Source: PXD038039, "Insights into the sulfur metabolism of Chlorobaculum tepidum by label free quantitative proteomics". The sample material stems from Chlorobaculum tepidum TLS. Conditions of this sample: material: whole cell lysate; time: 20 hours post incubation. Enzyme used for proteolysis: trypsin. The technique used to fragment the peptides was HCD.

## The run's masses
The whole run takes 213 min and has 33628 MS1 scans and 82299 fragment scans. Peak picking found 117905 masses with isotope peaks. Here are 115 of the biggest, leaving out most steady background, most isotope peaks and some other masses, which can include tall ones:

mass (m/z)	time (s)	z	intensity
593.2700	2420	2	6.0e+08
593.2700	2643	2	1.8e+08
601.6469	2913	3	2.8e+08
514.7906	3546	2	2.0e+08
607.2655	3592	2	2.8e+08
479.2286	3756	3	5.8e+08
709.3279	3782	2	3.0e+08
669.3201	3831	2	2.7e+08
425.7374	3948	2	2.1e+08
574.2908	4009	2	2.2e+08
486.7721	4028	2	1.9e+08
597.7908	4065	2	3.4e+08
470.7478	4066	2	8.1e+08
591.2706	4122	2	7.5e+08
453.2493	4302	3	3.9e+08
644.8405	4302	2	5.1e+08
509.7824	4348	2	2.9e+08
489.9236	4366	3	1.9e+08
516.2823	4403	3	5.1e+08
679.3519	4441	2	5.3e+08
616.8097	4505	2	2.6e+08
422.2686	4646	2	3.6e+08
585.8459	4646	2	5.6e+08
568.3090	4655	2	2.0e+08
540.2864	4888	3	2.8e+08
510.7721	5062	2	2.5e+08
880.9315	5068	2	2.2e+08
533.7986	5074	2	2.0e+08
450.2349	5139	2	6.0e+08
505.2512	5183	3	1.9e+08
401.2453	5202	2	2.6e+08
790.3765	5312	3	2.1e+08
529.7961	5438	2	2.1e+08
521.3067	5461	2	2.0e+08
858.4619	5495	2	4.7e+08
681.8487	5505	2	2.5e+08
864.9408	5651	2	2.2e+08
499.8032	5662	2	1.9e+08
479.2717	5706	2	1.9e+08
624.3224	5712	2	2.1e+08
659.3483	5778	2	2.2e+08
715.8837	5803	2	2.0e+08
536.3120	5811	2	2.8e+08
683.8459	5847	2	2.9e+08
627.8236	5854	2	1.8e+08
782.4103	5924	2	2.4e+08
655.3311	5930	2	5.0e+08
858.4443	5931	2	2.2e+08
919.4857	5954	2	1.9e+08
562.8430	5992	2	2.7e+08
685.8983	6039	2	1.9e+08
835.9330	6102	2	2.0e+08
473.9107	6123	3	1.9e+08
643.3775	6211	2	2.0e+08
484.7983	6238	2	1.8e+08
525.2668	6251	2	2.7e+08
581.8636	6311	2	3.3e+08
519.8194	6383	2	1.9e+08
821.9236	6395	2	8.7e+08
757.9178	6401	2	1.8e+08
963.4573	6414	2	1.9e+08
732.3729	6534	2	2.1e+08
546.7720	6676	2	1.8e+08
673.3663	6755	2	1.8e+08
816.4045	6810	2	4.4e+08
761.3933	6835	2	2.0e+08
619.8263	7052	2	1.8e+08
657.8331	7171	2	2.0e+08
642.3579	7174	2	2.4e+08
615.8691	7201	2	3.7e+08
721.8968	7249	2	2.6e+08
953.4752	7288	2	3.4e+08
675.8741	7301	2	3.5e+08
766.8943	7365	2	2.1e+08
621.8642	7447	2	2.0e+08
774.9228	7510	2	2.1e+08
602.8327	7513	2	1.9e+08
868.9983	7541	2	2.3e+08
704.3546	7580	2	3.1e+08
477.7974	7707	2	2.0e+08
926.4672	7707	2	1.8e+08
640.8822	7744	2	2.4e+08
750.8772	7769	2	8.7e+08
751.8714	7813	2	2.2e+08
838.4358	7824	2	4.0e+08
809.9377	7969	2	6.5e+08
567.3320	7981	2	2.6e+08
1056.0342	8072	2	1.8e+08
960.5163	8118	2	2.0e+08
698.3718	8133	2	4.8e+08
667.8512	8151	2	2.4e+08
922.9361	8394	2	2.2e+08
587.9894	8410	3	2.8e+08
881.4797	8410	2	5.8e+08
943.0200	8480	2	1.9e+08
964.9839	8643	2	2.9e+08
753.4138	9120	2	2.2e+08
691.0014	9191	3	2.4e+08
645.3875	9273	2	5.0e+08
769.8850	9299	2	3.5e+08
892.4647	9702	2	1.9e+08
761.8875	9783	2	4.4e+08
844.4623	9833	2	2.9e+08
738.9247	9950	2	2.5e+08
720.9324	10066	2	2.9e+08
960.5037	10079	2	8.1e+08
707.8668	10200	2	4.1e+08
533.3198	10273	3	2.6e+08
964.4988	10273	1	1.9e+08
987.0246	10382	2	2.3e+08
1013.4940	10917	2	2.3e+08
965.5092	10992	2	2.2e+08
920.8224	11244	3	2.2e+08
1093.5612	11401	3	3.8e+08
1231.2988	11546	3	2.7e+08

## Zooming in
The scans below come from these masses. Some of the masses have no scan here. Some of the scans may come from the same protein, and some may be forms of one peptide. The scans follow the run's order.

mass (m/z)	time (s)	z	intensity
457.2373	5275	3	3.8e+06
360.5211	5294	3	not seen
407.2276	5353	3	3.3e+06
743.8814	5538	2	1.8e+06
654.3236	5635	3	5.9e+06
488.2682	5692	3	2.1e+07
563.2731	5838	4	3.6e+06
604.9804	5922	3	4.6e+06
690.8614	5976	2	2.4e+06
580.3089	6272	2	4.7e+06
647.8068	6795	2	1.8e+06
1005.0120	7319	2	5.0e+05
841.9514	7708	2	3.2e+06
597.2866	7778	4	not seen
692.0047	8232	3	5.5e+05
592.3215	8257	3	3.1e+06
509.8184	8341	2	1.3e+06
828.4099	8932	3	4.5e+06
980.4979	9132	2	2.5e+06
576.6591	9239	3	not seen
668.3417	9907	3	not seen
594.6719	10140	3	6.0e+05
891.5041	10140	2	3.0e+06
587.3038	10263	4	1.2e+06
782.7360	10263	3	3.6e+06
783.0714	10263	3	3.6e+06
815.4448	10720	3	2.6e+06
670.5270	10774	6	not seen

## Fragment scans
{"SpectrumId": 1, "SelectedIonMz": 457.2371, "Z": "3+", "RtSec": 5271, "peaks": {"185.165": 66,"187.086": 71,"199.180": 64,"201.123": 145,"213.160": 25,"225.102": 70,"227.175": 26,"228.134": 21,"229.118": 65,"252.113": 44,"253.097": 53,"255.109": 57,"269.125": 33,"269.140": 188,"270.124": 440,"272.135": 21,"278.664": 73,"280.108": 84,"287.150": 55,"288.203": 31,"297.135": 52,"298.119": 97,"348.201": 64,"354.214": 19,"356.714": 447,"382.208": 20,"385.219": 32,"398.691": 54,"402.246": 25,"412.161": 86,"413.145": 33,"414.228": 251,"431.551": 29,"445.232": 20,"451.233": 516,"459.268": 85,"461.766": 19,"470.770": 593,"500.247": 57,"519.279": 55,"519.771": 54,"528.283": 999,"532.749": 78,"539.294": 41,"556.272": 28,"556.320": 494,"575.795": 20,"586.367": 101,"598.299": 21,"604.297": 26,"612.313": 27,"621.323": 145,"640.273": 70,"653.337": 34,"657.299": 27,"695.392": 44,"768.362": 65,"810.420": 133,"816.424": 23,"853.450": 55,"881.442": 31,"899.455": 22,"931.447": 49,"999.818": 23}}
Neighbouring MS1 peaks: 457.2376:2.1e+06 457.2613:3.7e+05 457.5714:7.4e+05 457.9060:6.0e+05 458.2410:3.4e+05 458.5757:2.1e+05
Peaks accounted for: 528.28 (y9^2) | 470.77 (y8^2) | 451.23 (precursor-H2O^3) | 556.32 (y5) | 356.71 (y6^2) | 414.23 (y7^2) | 201.12 (internal DL-CO) | 621.32 (y10^2) | 810.42 (y7-NH3) | 298.12 (b2-NH3) | 412.16 (b3-H2O) | 459.27 (y4) | 532.75 (b9-H2O^2) | 278.66 (y5^2) | 640.27 (b5-H2O) | 229.12 (internal DL) | 348.20 (y6-NH3^2) | 500.25 (internal DLDR) | 287.15 (a2) | 519.28 (y9-H2O^2) | 398.69 (b6-H2O^2) | 519.77 (y9-NH3^2) | 297.14 (b2-H2O) | 695.39 (y6-NH3) | 539.29 (y5-NH3) | 413.15 (b3-NH3) | 269.13 (internal PGN) | 385.22 (y3-NH3) | 288.20 (y2) | 612.31 (y10-H2O^2) | 402.25 (y3) | 228.13 (internal NI) | 598.30 (b10^2) | 272.14 (internal DR) | 382.21 (internal PGNI) | 461.77 (y8-H2O^2)
Call: QWDLDRPGNIR [99%]

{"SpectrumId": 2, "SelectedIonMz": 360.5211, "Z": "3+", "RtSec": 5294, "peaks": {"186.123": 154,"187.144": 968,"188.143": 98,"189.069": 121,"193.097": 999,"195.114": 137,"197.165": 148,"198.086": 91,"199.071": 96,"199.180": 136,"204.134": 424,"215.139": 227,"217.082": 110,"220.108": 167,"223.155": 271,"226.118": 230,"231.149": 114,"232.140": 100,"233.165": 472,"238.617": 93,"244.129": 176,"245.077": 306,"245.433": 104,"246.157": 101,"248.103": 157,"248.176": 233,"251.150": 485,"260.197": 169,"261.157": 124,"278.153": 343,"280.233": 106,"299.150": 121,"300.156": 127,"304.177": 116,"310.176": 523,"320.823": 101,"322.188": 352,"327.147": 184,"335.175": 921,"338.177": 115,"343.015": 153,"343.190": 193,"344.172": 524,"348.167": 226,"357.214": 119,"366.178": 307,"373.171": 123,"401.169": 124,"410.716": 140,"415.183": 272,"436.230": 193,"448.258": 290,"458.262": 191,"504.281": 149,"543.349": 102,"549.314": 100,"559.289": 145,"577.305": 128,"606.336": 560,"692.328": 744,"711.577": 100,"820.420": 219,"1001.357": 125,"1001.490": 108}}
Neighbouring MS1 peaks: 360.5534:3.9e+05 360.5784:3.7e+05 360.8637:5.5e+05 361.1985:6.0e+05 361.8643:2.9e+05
Peaks accounted for: no assignments
Call: none found
Several fragments fit a peptide of similar m/z: FLKDELGMK [z=3] - 278.15 (y2) | 335.18 (y3) | 448.26 (y4) | 504.28 (b4) | 577.31 (y5) | 692.33 (y6) | 820.42 (y7)

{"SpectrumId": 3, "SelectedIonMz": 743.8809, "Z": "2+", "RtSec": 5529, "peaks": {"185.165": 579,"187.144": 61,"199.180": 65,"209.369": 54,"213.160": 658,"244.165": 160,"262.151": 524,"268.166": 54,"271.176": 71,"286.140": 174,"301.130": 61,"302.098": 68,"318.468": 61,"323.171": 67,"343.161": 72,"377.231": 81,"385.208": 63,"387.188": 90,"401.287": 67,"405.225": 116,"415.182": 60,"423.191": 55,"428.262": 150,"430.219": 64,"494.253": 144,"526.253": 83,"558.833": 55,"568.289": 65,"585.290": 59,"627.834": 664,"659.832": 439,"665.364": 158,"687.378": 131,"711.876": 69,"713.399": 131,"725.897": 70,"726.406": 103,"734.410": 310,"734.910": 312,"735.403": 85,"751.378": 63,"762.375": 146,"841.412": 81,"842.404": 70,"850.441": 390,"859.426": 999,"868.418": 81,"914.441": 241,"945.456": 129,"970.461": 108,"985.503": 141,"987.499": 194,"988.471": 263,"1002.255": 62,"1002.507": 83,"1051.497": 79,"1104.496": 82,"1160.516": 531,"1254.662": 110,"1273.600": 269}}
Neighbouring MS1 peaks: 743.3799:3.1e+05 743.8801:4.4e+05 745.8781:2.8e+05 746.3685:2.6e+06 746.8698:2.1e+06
Peaks accounted for: 859.43 (y7) | 213.16 (b2) | 185.17 (a2) | 987.50 (y8) | 762.38 (y6) | 494.25 (y8^2) | 970.46 (y8-NH3) | 841.41 (y7-H2O) | 1051.50 (b10-H2O) | 842.40 (y7-NH3) | 430.22 (y7^2)
Call: VITGEQPESQDKR [45%]; alternatively something unlisted [55%]

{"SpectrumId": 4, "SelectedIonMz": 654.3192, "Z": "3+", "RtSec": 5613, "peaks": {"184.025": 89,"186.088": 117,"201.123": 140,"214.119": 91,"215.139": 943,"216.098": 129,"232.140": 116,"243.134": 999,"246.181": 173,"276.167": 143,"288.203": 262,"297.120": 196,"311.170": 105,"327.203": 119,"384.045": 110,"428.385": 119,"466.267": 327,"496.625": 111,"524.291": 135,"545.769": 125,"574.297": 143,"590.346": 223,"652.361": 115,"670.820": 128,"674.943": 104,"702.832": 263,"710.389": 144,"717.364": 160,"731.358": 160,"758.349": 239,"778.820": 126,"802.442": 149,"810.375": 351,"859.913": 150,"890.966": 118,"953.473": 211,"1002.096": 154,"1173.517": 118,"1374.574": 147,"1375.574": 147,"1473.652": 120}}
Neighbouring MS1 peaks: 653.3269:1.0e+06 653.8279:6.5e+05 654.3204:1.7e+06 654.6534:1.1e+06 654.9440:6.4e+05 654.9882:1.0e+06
Peaks accounted for: 243.13 (b2) | 215.14 (a2) | 810.38 (y14^2) | 466.27 (y4) | 702.83 (y12^2) | 758.35 (y13-NH3^2) | 953.47 (y8) | 246.18 (y2) | 859.91 (y15^2) | 710.39 (y6) | 216.10 (internal SQ) | 545.77 (y9^2) | 186.09 (internal QG)
Call: IEVSQGQEHDQLMGYVK [99%]

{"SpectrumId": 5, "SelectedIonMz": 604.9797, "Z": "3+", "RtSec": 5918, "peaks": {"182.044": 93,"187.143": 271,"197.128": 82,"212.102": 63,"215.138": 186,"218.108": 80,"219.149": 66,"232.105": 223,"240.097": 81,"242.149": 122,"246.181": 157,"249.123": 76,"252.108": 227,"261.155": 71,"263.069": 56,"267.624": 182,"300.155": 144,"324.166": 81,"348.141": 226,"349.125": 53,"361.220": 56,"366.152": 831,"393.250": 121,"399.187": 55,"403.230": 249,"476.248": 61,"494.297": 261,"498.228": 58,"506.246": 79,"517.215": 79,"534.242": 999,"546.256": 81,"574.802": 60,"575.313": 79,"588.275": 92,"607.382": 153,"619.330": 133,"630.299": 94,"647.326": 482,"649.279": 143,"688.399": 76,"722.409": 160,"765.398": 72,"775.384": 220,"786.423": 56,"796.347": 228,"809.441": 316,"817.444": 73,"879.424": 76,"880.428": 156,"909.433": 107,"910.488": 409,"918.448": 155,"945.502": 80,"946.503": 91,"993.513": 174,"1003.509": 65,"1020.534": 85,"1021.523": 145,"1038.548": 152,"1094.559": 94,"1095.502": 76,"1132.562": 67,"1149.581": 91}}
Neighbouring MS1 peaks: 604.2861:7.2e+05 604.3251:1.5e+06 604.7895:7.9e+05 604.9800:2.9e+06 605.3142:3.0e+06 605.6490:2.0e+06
Peaks accounted for: 534.24 (b5) | 366.15 (b3) | 647.33 (b6) | 910.49 (y8) | 809.44 (y7) | 187.14 (internal IT-CO) | 494.30 (y4) | 252.11 (b2) | 348.14 (b3-H2O) | 232.11 (b4^2) | 775.38 (b7) | 215.14 (internal IT) | 267.62 (b5^2) | 722.41 (y6) | 246.18 (y2) | 607.38 (y5) | 1038.55 (y9) | 1021.52 (y9-NH3) | 619.33 (a6) | 242.15 (internal LQ) | 393.25 (y3) | 630.30 (b6-NH3) | 1149.58 (y10-NH3) | 1020.53 (y9-H2O) | 197.13 (y3^2) | 324.17 (b6^2) | 506.25 (a5) | 517.22 (b5-NH3) | 249.12 (internal TF) | 212.10 (internal NP) | 574.80 (y10-H2O^2) | 349.13 (b3-NH3)
Call: HNNPALQQTSDITFVK [99%]
Probable co-eluting peptide: LGELFEETDR [z=2] - 300.16 (b3) | 649.28 (y5) | 796.35 (y6) | 909.43 (y7)

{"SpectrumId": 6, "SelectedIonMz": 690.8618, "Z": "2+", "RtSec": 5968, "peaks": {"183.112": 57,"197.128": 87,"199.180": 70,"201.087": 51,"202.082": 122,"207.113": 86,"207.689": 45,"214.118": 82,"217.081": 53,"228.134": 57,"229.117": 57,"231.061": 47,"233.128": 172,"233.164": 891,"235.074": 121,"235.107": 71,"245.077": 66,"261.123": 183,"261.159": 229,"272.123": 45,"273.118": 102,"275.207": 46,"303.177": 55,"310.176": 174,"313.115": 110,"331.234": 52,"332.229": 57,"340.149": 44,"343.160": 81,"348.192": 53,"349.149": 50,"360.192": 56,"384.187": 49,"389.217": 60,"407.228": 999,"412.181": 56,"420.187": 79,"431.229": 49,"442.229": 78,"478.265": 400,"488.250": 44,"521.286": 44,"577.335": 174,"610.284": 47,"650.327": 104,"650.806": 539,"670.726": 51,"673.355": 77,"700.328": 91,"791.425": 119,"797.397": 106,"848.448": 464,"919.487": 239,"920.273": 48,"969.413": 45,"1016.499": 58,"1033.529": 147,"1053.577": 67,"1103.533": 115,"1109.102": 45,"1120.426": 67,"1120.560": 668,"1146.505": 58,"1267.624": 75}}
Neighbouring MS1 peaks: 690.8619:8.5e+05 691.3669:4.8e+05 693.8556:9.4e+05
Peaks accounted for: 407.23 (y3) | 233.16 (a2) | 1120.56 (y11) | 848.45 (y8) | 478.27 (y4) | 919.49 (y9) | 261.16 (b2) | 261.12 (internal PY) | 310.18 (y2) | 577.34 (y5) | 233.13 (internal PY-CO) | 1033.53 (y10) | 202.08 (internal SN) | 791.43 (y7) | 1103.53 (y11-NH3) | 273.12 (internal SNA) | 207.11 (internal FS-CO) | 343.16 (internal AGVD) | 420.19 (internal FSNA) | 1267.62 (y12) | 235.11 (internal FS) | 389.22 (y3-H2O) | 1016.50 (y10-NH3) | 228.13 (internal AGV) | 348.19 (b3) | 349.15 (internal FSN) | 431.23 (internal VAPY) | 272.12 (internal GVD)
Call: IFSNAGVDVAPYK [99%]

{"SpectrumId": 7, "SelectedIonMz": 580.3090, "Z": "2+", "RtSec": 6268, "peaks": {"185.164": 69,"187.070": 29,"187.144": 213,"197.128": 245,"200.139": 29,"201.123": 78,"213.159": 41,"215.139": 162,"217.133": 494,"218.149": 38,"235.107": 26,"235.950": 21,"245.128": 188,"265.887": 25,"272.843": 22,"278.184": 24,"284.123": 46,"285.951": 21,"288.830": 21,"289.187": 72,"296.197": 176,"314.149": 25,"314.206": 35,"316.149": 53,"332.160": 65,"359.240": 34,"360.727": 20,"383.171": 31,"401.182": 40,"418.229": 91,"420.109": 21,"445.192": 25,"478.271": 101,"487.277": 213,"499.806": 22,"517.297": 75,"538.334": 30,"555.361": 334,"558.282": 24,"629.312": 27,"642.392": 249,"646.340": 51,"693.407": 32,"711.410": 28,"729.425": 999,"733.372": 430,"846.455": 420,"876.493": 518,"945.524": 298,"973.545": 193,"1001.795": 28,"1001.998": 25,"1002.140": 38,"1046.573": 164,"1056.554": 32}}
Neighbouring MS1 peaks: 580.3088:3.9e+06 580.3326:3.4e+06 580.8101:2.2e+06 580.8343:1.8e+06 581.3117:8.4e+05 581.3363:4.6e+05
Peaks accounted for: 729.43 (y7) | 876.49 (y8) | 217.13 (internal PF-CO) | 555.36 (y5) | 642.39 (y6) | 197.13 (internal PV) | 487.28 (y9^2) | 973.55 (y9) | 245.13 (internal PF) | 478.27 (y9-H2O^2) | 185.16 (internal VL-CO) | 332.16 (internal PFS) | 284.12 (b3) | 213.16 (internal VL) | 359.24 (y3) | 538.33 (y5-NH3) | 187.07 (b2) | 711.41 (y7-H2O) | 235.11 (internal FS) | 314.15 (internal PFS-H2O) | 278.18 (y5^2)
Call: DAPFSSPVLAR [99%]
Probable co-eluting peptide: ITVLSEVEAAK [z=2] - 215.14 (b2) | 218.15 (y2) | 289.19 (y3) | 314.21 (b3) | 418.23 (y4) | 517.30 (y5) | 646.34 (y6) | 733.37 (y7) | 846.46 (y8) | 945.52 (y9) | 1046.57 (y10)

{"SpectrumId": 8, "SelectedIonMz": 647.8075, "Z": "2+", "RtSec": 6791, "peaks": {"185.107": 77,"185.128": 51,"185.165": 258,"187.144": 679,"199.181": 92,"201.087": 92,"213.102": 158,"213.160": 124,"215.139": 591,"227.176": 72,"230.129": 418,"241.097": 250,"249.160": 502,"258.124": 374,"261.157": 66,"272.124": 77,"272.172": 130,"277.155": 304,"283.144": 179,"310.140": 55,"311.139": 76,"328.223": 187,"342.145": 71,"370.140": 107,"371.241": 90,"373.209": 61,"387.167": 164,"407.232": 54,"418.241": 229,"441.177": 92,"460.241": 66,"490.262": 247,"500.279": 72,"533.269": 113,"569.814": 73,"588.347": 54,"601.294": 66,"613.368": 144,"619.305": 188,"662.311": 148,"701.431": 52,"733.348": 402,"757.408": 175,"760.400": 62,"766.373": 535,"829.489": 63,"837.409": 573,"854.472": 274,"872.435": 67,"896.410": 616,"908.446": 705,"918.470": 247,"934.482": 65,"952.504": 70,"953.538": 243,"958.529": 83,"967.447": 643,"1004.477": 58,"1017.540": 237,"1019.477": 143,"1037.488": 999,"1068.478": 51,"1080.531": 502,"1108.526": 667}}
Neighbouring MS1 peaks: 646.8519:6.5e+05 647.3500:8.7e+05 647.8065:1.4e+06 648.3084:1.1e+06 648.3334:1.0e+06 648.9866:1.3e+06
Peaks accounted for: 1037.49 (y9) | 908.45 (y8) | 1108.53 (y10) | 837.41 (y7) | 766.37 (y6) | 230.13 (a2) | 258.12 (b2) | 490.26 (y4) | 619.31 (y5) | 387.17 (b3) | 1019.48 (y9-H2O) | 272.12 (internal AEA) | 601.29 (y5-H2O)
Call: WAEAAFESLDR [99%]
Probable co-eluting peptide: TLLAYAEDSVGR [z=2] - 215.14 (b2) | 328.22 (b3) | 418.24 (y4) | 533.27 (y5) | 662.31 (y6) | 733.35 (y7) | 896.41 (y8) | 967.45 (y9) | 1080.53 (y10)

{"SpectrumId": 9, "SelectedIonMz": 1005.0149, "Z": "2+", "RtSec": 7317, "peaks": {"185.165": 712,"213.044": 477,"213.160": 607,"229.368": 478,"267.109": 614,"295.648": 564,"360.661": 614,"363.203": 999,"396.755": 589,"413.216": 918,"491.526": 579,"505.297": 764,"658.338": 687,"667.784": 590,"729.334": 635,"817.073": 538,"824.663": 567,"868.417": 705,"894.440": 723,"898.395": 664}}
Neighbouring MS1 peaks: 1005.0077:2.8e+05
Peaks accounted for: no assignments
Call: no peptide assigned

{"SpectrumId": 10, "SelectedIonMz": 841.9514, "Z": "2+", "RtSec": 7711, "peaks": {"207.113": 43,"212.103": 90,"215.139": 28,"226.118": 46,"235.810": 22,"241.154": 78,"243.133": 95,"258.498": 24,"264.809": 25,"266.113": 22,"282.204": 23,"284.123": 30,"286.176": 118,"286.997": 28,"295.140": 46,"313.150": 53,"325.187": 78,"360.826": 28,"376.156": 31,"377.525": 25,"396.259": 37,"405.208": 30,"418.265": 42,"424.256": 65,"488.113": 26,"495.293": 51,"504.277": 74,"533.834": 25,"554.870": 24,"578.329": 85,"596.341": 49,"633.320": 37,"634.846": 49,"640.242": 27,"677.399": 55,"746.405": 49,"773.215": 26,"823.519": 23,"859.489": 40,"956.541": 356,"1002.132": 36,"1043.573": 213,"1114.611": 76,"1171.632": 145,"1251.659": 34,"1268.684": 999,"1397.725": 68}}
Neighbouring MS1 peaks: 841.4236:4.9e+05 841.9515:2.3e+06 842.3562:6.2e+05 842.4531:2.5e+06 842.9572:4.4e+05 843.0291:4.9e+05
Peaks accounted for: 1268.68 (y12) | 956.54 (y8) | 1043.57 (y9) | 1171.63 (y11) | 286.18 (b3) | 243.13 (internal LE) | 1114.61 (y10) | 504.28 (y4) | 1397.73 (y13) | 313.15 (internal PGAS) | 746.41 (y6) | 634.85 (y12^2) | 226.12 (internal PGA) | 859.49 (y7) | 633.32 (y5) | 1251.66 (y12-NH3) | 284.12 (internal EPG) | 405.21 (y3) | 215.14 (internal LE-CO) | 266.11 (internal EPG-H2O)
Call: TALEPGASPLLEVTER [99%]

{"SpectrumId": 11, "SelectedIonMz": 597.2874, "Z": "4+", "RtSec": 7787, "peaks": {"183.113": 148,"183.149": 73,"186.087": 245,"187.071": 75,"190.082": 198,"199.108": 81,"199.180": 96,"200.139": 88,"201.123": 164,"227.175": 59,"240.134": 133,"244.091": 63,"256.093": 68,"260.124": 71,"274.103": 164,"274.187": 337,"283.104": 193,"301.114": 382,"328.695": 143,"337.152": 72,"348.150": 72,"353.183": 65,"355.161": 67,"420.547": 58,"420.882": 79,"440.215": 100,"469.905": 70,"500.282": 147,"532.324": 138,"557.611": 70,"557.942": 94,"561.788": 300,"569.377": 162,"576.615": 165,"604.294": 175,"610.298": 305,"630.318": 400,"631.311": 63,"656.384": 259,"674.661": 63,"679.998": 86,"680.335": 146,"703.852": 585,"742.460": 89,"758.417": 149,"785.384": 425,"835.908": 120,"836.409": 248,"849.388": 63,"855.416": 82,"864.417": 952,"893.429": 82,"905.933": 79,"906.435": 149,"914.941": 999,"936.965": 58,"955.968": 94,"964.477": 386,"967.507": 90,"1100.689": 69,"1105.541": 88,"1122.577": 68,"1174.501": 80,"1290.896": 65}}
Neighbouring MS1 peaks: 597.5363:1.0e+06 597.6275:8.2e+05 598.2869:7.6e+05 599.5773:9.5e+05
Peaks accounted for: 914.94 (y15^2) | 864.42 (y14^2) | 703.85 (y11^2) | 785.38 (y12^2) | 630.32 (y10^2) | 964.48 (y16^2) | 301.11 (internal DGQ) | 274.19 (y2) | 610.30 (y15^3) | 561.79 (y9^2) | 656.38 (y5) | 186.09 (internal GQ) | 576.62 (y14^3) | 201.12 (internal VT) | 274.10 (b3) | 906.44 (y15-NH3^2) | 183.11 (internal VT-H2O) | 500.28 (y4) | 328.70 (y5^2) | 835.91 (y13^2) | 955.97 (y16-NH3^2) | 557.94 (y13^3 M+1) | 1105.54 (y9-NH3) | 855.42 (y14-H2O^2) | 905.93 (y15-H2O^2) | 420.88 (y10^3 M+1) | 187.07 (internal AD) | 260.12 (internal TGT) | 557.61 (y13^3) | 256.09 (b3-H2O) | 1122.58 (y9) | 244.09 (internal ADG) | 420.55 (y10^3)
Call: SADGQVTGTYFHGFFDRPEVR [99%]

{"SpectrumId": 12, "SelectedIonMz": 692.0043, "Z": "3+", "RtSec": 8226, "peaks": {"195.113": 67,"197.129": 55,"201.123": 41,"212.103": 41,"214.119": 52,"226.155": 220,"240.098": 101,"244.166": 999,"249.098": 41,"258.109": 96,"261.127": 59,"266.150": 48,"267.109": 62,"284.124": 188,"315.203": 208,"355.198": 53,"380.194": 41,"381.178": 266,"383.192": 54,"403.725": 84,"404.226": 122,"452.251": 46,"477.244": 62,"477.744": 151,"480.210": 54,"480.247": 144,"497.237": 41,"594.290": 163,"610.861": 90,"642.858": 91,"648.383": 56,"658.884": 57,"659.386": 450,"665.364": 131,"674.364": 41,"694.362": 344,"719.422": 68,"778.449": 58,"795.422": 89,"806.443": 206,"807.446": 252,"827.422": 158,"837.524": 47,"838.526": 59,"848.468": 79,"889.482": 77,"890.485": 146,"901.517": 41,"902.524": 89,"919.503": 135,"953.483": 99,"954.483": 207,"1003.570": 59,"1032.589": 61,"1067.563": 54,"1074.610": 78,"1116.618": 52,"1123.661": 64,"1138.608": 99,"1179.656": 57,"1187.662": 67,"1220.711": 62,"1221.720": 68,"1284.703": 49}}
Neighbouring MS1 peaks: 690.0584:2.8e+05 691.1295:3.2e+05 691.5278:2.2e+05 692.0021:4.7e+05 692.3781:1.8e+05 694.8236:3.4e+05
Peaks accounted for: 244.17 (y2) | 226.16 (y2-H2O) | 827.42 (y14^2) | 919.50 (y8) | 240.10 (b2-H2O) | 258.11 (b2) | 795.42 (y14-CH4SO^2) | 848.47 (y7) | 719.42 (y6) | 1032.59 (y9) | 1179.66 (y10) | 648.38 (y5)
Call: EQYPETM(+15.99)FLAEAFTRPK [99%]

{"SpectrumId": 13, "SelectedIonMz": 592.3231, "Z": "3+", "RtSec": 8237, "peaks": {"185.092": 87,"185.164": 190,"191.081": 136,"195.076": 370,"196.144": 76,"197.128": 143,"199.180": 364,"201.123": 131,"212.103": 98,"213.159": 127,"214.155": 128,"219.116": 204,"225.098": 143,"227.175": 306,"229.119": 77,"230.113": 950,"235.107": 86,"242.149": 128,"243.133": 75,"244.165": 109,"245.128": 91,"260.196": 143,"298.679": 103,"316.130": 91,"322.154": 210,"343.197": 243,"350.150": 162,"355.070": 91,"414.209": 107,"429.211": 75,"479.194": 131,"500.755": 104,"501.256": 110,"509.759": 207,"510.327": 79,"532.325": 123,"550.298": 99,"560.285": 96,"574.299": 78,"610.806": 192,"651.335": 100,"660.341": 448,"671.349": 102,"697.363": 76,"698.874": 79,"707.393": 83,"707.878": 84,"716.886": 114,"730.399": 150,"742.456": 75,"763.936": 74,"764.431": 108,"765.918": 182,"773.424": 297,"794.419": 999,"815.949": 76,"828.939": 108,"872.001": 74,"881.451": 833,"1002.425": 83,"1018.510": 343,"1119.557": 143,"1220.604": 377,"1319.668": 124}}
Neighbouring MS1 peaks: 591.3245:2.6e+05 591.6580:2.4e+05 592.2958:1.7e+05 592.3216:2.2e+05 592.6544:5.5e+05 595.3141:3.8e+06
Peaks accounted for: 794.42 (y6) | 230.11 (b2) | 881.45 (y7) | 660.34 (y11^2) | 1220.60 (y10) | 199.18 (internal LI-CO) | 1018.51 (y8) | 227.18 (internal LI) | 773.42 (y13^2) | 343.20 (b3) | 509.76 (y8^2) | 610.81 (y10^2) | 185.16 (internal IV-CO) | 225.10 (internal HS) | 1119.56 (y9) | 201.12 (internal VT) | 242.15 (internal QL) | 214.16 (internal QL-CO) | 213.16 (internal IV) | 1319.67 (y11) | 716.89 (y12^2) | 501.26 (y8-H2O^2 M+1) | 828.94 (y14-NH3^2) | 500.76 (y8-H2O^2) | 651.34 (y11-H2O^2) | 550.30 (y4) | 212.10 (b2-H2O) | 560.29 (y9^2) | 245.13 (internal PF) | 185.09 (internal SP) | 707.88 (y12-H2O^2) | 229.12 (internal ID) | 697.36 (y5)
Call: TQLIVTTHSPFFIDR [99%]

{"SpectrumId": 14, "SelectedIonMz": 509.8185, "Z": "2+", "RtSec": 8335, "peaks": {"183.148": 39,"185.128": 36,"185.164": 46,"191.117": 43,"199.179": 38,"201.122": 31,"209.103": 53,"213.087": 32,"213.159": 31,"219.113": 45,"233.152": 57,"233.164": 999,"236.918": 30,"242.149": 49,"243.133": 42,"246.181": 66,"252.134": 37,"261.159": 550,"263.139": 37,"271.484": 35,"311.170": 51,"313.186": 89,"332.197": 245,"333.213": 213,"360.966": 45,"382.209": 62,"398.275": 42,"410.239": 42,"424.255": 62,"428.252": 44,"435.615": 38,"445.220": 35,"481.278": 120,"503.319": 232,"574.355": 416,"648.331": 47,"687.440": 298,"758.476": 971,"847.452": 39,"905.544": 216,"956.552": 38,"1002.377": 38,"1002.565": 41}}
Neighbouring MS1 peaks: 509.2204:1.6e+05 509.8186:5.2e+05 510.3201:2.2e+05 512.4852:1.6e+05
Peaks accounted for: 233.16 (a2) | 758.48 (y8) | 261.16 (b2) | 574.36 (y6) | 687.44 (y7) | 332.20 (b3) | 503.32 (y5) | 905.54 (y9) | 333.21 (y3) | 313.19 (internal AIAG) | 246.18 (y2) | 242.15 (internal IAG) | 219.11 (internal FA) | 191.12 (internal FA-CO) | 185.13 (internal AI) | 201.12 (internal LS)
Call: LFAIAGLSVK [99%]

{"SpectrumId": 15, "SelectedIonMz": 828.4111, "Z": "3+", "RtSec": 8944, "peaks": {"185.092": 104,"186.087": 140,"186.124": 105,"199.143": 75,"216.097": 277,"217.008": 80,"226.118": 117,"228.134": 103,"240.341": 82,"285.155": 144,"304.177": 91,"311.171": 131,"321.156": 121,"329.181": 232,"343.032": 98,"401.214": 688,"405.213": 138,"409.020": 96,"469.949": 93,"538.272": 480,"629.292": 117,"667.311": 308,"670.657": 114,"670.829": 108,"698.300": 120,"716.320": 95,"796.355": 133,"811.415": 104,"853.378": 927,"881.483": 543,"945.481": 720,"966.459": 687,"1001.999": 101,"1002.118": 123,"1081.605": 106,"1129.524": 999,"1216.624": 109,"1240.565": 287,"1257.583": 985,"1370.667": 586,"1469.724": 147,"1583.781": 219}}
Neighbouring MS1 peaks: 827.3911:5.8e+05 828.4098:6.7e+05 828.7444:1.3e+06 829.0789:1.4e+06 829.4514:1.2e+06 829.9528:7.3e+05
Peaks accounted for: 1129.52 (y9) | 1257.58 (y10) | 853.38 (y7) | 401.21 (y3) | 966.46 (y8) | 1370.67 (y11) | 538.27 (y4) | 667.31 (y5) | 1240.57 (y10-NH3) | 216.10 (internal SQ) | 329.18 (b3) | 1583.78 (y13) | 1469.72 (y12) | 285.16 (internal ANV) | 186.09 (internal AN) | 405.21 (internal IQY) | 796.36 (y6) | 311.17 (b3-H2O) | 629.29 (y10^2) | 228.13 (internal NL) | 716.32 (b7)
Call: LSQTGDNLANVIQYLGEEHPER [99%]

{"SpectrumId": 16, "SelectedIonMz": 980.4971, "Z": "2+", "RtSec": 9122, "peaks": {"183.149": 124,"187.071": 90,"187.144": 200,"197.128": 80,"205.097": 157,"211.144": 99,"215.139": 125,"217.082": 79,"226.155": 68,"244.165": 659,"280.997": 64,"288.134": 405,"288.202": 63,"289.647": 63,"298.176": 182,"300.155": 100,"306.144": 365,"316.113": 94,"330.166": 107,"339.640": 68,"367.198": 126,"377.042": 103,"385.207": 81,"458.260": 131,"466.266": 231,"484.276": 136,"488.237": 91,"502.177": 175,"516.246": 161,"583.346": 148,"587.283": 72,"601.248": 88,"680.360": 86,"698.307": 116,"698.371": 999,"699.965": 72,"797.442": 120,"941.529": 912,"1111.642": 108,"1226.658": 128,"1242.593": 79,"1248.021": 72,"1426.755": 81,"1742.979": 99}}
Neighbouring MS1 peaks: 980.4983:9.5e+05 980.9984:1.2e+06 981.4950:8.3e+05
Peaks accounted for: 941.53 (y9) | 244.17 (y2) | 288.13 (b3-H2O) | 306.14 (b3) | 187.14 (internal TI-CO) | 298.18 (internal PLS) | 516.25 (b5-H2O) | 205.10 (b2) | 583.35 (internal PLSSVV) | 484.28 (internal PLSSV) | 458.26 (y4) | 1226.66 (y12) | 215.14 (internal TI) | 183.15 (internal PL-CO) | 1111.64 (y11) | 330.17 (internal TID) | 300.16 (internal IDA) | 211.14 (internal PL) | 316.11 (internal DAE) | 187.07 (internal DA) | 385.21 (internal PLSS) | 197.13 (internal VP) | 587.28 (b6-H2O) | 226.16 (y2-H2O)
Call: GFTIDAEDAVPLSSVVDPK [90%]

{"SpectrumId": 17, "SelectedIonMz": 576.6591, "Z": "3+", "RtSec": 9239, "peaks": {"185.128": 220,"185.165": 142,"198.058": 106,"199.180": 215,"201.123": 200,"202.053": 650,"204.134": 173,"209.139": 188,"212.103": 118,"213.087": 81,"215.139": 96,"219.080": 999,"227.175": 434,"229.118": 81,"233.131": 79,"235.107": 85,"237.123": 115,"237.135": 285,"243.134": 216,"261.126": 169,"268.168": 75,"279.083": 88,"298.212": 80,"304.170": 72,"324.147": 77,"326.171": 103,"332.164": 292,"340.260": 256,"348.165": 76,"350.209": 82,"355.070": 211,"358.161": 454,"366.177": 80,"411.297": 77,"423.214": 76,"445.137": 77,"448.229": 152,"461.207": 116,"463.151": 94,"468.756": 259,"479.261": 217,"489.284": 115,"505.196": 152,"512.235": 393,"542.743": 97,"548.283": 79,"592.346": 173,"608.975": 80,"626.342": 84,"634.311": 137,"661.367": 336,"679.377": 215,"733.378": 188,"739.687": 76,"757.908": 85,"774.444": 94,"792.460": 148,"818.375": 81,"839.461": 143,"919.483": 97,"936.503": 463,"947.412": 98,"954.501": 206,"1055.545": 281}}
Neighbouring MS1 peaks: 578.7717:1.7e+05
Peaks accounted for: 936.50 (y8) | 661.37 (b6-H2O) | 237.14 (b2) | 468.76 (y8^2) | 479.26 (b4) | 679.38 (b6) | 209.14 (a2) | 733.38 (internal PNVHWV) | 592.35 (b5) | 204.13 (y2) | 448.23 (internal PNVH) | 792.46 (b7) | 634.31 (internal PNVHW) | 489.28 (y4) | 919.48 (y8-NH3) | 774.44 (b7-H2O) | 626.34 (y5) | 366.18 (b3) | 423.21 (internal VHW) | 348.17 (b3-H2O)
Call: HVELLSLPNVHWVGK [99%]

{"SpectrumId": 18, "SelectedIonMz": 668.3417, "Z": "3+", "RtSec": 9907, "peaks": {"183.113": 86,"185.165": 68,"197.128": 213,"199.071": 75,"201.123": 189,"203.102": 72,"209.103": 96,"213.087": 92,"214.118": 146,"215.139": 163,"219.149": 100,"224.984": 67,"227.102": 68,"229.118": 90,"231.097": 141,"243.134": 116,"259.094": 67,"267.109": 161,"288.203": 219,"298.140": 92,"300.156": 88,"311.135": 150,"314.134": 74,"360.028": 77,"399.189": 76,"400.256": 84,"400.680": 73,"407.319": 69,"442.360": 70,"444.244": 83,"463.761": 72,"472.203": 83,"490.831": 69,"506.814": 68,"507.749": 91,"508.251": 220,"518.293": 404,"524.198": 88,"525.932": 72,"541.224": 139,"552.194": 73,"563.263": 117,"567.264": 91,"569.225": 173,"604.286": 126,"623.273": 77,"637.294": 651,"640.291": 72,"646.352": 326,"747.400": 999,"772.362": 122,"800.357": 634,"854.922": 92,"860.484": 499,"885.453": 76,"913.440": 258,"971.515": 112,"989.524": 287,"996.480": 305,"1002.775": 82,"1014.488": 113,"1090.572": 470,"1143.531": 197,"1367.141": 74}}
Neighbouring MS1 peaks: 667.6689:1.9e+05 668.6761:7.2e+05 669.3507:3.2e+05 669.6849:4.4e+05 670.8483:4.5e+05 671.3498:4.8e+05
Peaks accounted for: 747.40 (y6) | 637.29 (b5) | 800.36 (b6) | 860.48 (y7) | 1090.57 (y9) | 518.29 (y4) | 646.35 (y5) | 996.48 (b8-H2O) | 989.52 (y8) | 913.44 (b7) | 508.25 (b4) | 288.20 (y2) | 197.13 (internal LT-H2O) | 1143.53 (b9) | 215.14 (internal LT) | 267.11 (b2) | 231.10 (internal TE) | 772.36 (a6) | 563.26 (b9-H2O^2) | 243.13 (internal EL) | 1014.49 (b8) | 971.52 (y8-H2O) | 213.09 (internal TE-H2O) | 507.75 (b8^2) | 444.24 (internal LTQT) | 400.68 (b6^2) | 203.10 (internal TE-CO)
Call: HELQEYLTELTQTELR [99%]

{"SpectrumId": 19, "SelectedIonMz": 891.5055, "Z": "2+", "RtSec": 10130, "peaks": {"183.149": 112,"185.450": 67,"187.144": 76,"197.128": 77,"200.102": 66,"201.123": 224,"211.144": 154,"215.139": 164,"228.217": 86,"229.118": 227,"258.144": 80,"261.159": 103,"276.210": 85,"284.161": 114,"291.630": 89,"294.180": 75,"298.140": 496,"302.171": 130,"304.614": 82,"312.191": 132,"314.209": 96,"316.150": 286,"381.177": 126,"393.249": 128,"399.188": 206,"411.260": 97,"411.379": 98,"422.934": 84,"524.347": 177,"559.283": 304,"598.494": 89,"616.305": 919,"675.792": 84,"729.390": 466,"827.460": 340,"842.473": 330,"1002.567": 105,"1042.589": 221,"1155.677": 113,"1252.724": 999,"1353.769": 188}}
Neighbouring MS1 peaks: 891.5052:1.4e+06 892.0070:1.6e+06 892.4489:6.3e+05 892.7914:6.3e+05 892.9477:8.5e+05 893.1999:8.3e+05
Peaks accounted for: 1252.72 (y13) | 616.31 (y7) | 298.14 (b3-H2O) | 729.39 (y8) | 842.47 (y9) | 559.28 (y6) | 316.15 (b3) | 229.12 (b2) | 201.12 (a2) | 1042.59 (y11) | 1353.77 (y14) | 524.35 (internal PLTVL) | 215.14 (internal IT) | 211.14 (internal PL) | 312.19 (internal ITP) | 302.17 (internal SIT) | 284.16 (internal SIT-H2O) | 1155.68 (y12) | 183.15 (internal PL-CO) | 411.26 (internal PLTV) | 314.21 (internal LTV) | 197.13 (internal IT-H2O) | 187.14 (internal IT-CO) | 294.18 (internal ITP-H2O)
Call: LDSITPLTVLLGPNGSGK [99%]

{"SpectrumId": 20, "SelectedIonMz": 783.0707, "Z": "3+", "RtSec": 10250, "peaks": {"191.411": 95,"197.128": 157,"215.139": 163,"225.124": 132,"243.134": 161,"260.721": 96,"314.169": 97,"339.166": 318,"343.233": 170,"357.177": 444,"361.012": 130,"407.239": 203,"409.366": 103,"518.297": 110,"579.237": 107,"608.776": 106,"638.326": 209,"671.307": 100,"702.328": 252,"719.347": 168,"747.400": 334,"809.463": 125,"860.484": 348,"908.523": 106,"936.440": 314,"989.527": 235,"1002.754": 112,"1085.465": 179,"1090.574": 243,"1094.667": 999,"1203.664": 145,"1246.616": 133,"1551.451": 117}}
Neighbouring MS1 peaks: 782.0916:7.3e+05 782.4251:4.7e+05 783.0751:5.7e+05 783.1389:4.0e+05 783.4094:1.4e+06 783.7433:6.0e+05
Peaks accounted for: 860.48 (y7) | 747.40 (y6) | 1090.57 (y9) | 989.53 (y8) | 1203.66 (y10) | 518.30 (y4)
Call: NTKHELQEYLTELTQTELR via the M+1 peak [90%]

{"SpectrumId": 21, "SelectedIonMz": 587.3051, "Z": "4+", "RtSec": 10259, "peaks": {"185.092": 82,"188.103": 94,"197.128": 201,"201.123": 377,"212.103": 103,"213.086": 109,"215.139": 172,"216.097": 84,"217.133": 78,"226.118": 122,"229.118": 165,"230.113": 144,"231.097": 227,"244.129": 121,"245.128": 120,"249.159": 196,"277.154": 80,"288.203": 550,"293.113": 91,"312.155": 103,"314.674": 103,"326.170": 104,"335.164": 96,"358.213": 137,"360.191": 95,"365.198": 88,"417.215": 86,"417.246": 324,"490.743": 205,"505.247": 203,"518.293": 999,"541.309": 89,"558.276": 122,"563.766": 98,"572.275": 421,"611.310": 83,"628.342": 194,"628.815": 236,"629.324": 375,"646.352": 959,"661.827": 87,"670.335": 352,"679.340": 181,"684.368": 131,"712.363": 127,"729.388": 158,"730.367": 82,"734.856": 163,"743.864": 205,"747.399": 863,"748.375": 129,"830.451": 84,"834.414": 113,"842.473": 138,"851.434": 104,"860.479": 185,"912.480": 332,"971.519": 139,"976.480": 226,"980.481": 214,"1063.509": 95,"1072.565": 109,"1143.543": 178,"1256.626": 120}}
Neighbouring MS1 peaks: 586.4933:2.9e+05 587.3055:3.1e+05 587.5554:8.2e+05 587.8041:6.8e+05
Relative to scan 18, the neutral mass is about 343.19 Da heavier. Shared peaks include that scan's y2, y4, y5, y6 and y7. Moved by the same mass, divided by the ion's charge: that scan's b4 to 851.43 (b7 here), b5 to 980.48 (b8 here), b6 to 1143.54 (b9 here), b6^2 to 572.28 (b9^2 here), b7 to 1256.63 (b10 here).
Peaks accounted for: 518.29 (y4) | 646.35 (y5) | 747.40 (y6) | 288.20 (y2) | 572.28 (b9^2) | 629.32 (y5-NH3) | 670.34 (b11-H2O^2) | 417.25 (y3) | 628.82 (b10^2) | 231.10 (internal TE) | 980.48 (b8) | 490.74 (b8^2) | 743.86 (b12^2) | 197.13 (internal LT-H2O) | 249.16 (internal YL-CO) | 628.34 (y5-H2O) | 860.48 (y7) | 679.34 (b11^2) | 1143.54 (b9) | 215.14 (internal LT) | 734.86 (b12-H2O^2) | 729.39 (y6-H2O) | 230.11 (internal TQ) | 971.52 (y8-H2O) | 842.47 (y7-H2O) | 1256.63 (b10) | 834.41 (b7-NH3) | 1072.57 (y9-H2O) | 213.09 (internal TE-H2O) | 851.43 (b7) | 212.10 (internal TQ-H2O) | 314.67 (y5-H2O^2) | 563.77 (b9-NH3^2) | 188.10 (a2) | 293.11 (internal EY) | 365.20 (y6-H2O^2) | 417.22 (b7-H2O^2) | 216.10 (b2) | 730.37 (y6-NH3) | 277.15 (internal YL)
Call: NTKHELQEYLTELTQTELR [99%]

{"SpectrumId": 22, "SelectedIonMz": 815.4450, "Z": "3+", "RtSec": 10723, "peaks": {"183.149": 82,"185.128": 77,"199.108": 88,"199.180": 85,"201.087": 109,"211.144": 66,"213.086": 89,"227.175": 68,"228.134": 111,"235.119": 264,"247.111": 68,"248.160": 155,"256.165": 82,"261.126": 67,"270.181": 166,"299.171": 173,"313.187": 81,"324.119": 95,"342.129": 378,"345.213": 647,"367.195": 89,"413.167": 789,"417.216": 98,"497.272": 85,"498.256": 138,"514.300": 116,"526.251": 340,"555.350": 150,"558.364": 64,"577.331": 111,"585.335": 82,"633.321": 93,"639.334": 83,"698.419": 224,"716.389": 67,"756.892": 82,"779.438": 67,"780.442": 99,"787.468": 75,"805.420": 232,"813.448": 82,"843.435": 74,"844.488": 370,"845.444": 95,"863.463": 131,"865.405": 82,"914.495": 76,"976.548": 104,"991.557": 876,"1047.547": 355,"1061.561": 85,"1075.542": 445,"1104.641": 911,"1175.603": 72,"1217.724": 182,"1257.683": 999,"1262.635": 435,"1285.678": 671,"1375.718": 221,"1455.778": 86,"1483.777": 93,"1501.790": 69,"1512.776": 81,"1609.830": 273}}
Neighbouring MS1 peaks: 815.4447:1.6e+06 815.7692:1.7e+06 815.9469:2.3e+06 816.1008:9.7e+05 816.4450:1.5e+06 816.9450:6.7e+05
Peaks accounted for: 1262.64 (y11) | 1609.83 (y14) | 805.42 (y14^2) | 698.42 (y6) | 1375.72 (y12) | 270.18 (b3) | 514.30 (y4) | 497.27 (y4-NH3) | 1061.56 (y9) | 756.89 (y13^2) | 813.45 (y7) | 585.34 (y5) | 1512.78 (y13) | 914.50 (y8) | 1175.60 (y10)
Call: IGVAAIYFPHISNFTDLAPLER [90%]

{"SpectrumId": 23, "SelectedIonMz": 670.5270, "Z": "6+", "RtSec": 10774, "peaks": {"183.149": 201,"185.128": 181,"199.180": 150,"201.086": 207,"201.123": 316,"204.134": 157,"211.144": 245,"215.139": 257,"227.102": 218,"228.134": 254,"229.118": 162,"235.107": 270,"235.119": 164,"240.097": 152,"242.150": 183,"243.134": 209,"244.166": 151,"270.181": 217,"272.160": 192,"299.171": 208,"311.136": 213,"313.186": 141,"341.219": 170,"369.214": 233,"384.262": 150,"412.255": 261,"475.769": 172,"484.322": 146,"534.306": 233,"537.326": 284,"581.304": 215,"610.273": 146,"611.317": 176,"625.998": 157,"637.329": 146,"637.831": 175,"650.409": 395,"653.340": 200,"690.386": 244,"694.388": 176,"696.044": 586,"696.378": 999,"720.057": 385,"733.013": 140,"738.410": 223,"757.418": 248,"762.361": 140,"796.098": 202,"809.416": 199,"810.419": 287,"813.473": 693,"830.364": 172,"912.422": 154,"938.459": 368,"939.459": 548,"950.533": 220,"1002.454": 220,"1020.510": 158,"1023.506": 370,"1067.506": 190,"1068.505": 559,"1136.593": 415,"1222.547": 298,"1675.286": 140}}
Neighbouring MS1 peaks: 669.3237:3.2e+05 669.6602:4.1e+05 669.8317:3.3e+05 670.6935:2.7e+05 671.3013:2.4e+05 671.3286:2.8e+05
Peaks accounted for: 696.38 (y17^3 M+1) | 813.47 (y6) | 696.04 (y17^3) | 650.41 (y5) | 537.33 (y4) | 412.26 (b5) | 228.13 (internal GVA) | 757.42 (y19^3) | 738.41 (y12^2) | 950.53 (y7) | 270.18 (b3) | 299.17 (internal GVAA) | 242.15 (internal VAA) | 611.32 (internal PLERD) | 475.77 (y7^2) | 341.22 (b4) | 626.00 (y15^3) | 244.17 (y2) | 384.26 (a5)
Call: IGVAAIYFPHISNFTDLAPLERDPSVELHYLHRPK via the M+2 peak [85%]; alternatively something unlisted [15%]

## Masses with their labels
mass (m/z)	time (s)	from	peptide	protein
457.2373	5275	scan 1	QWDLDRPGNIR	glgE
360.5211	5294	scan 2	unlabelled	-
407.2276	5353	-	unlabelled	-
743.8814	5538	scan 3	VITGEQPESQDKR (only a guess)	Uncharacterized protein (Q8KDY5), if the peptide is right
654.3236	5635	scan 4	IEVSQGQEHDQLMGYVK	glgE
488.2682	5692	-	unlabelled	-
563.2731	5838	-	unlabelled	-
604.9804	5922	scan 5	HNNPALQQTSDITFVK	glgE
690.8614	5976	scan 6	IFSNAGVDVAPYK	cobQ
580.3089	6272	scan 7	DAPFSSPVLAR	Uncharacterized protein (Q8KDY5)
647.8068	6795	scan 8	WAEAAFESLDR	cobQ
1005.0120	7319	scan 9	unlabelled	-
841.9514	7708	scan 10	TALEPGASPLLEVTER	cobQ
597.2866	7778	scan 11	SADGQVTGTYFHGFFDRPEVR	cobQ
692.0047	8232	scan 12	EQYPETM(+15.99)FLAEAFTRPK	glgE
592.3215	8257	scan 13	TQLIVTTHSPFFIDR	Uncharacterized protein (Q8KDY5)
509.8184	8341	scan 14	LFAIAGLSVK	cobQ
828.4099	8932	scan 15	LSQTGDNLANVIQYLGEEHPER	Uncharacterized protein (Q8KDY5)
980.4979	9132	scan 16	GFTIDAEDAVPLSSVVDPK	cobQ
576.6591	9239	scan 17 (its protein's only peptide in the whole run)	HVELLSLPNVHWVGK	Glycosyl transferase, group 1 family protein (Q8KAF5) (rests on one peptide)
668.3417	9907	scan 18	HELQEYLTELTQTELR	glgE
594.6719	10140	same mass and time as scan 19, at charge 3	LDSITPLTVLLGPNGSGK	Uncharacterized protein (Q8KDY5)
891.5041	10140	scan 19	LDSITPLTVLLGPNGSGK	Uncharacterized protein (Q8KDY5)
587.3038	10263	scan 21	NTKHELQEYLTELTQTELR	glgE
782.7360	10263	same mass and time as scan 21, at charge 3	NTKHELQEYLTELTQTELR	glgE
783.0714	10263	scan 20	NTKHELQEYLTELTQTELR via the M+1 peak	glgE
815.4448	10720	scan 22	IGVAAIYFPHISNFTDLAPLER	cobQ
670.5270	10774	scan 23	IGVAAIYFPHISNFTDLAPLERDPSVELHYLHRPK via the M+2 peak	cobQ

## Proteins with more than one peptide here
- Scans 1, 4, 5, 12, 18, 20 and 21: 6 peptides of Alpha-1,4-glucan:maltose-1-phosphate maltosyltransferase (glgE, Q8KAR6). These scans cover residues 412-428, 449-467, 539-549 and 560-592 of its 670 residues.
- Scans 6, 8, 10, 11, 14, 16, 22 and 23: 8 peptides of Cobyric acid synthase (cobQ, Q8KDV6). These scans cover residues 25-37, 110-120, 228-246, 254-288, 399-414, 427-447 and 486-495 of its 500 residues.
- Scans 7, 13, 15 and 19: 4 peptides of Uncharacterized protein (CT0909, Q8KDY5). These scans cover residues 27-44, 211-232, 266-276 and 329-343 of its 402 residues. Scan 3 may belong here too.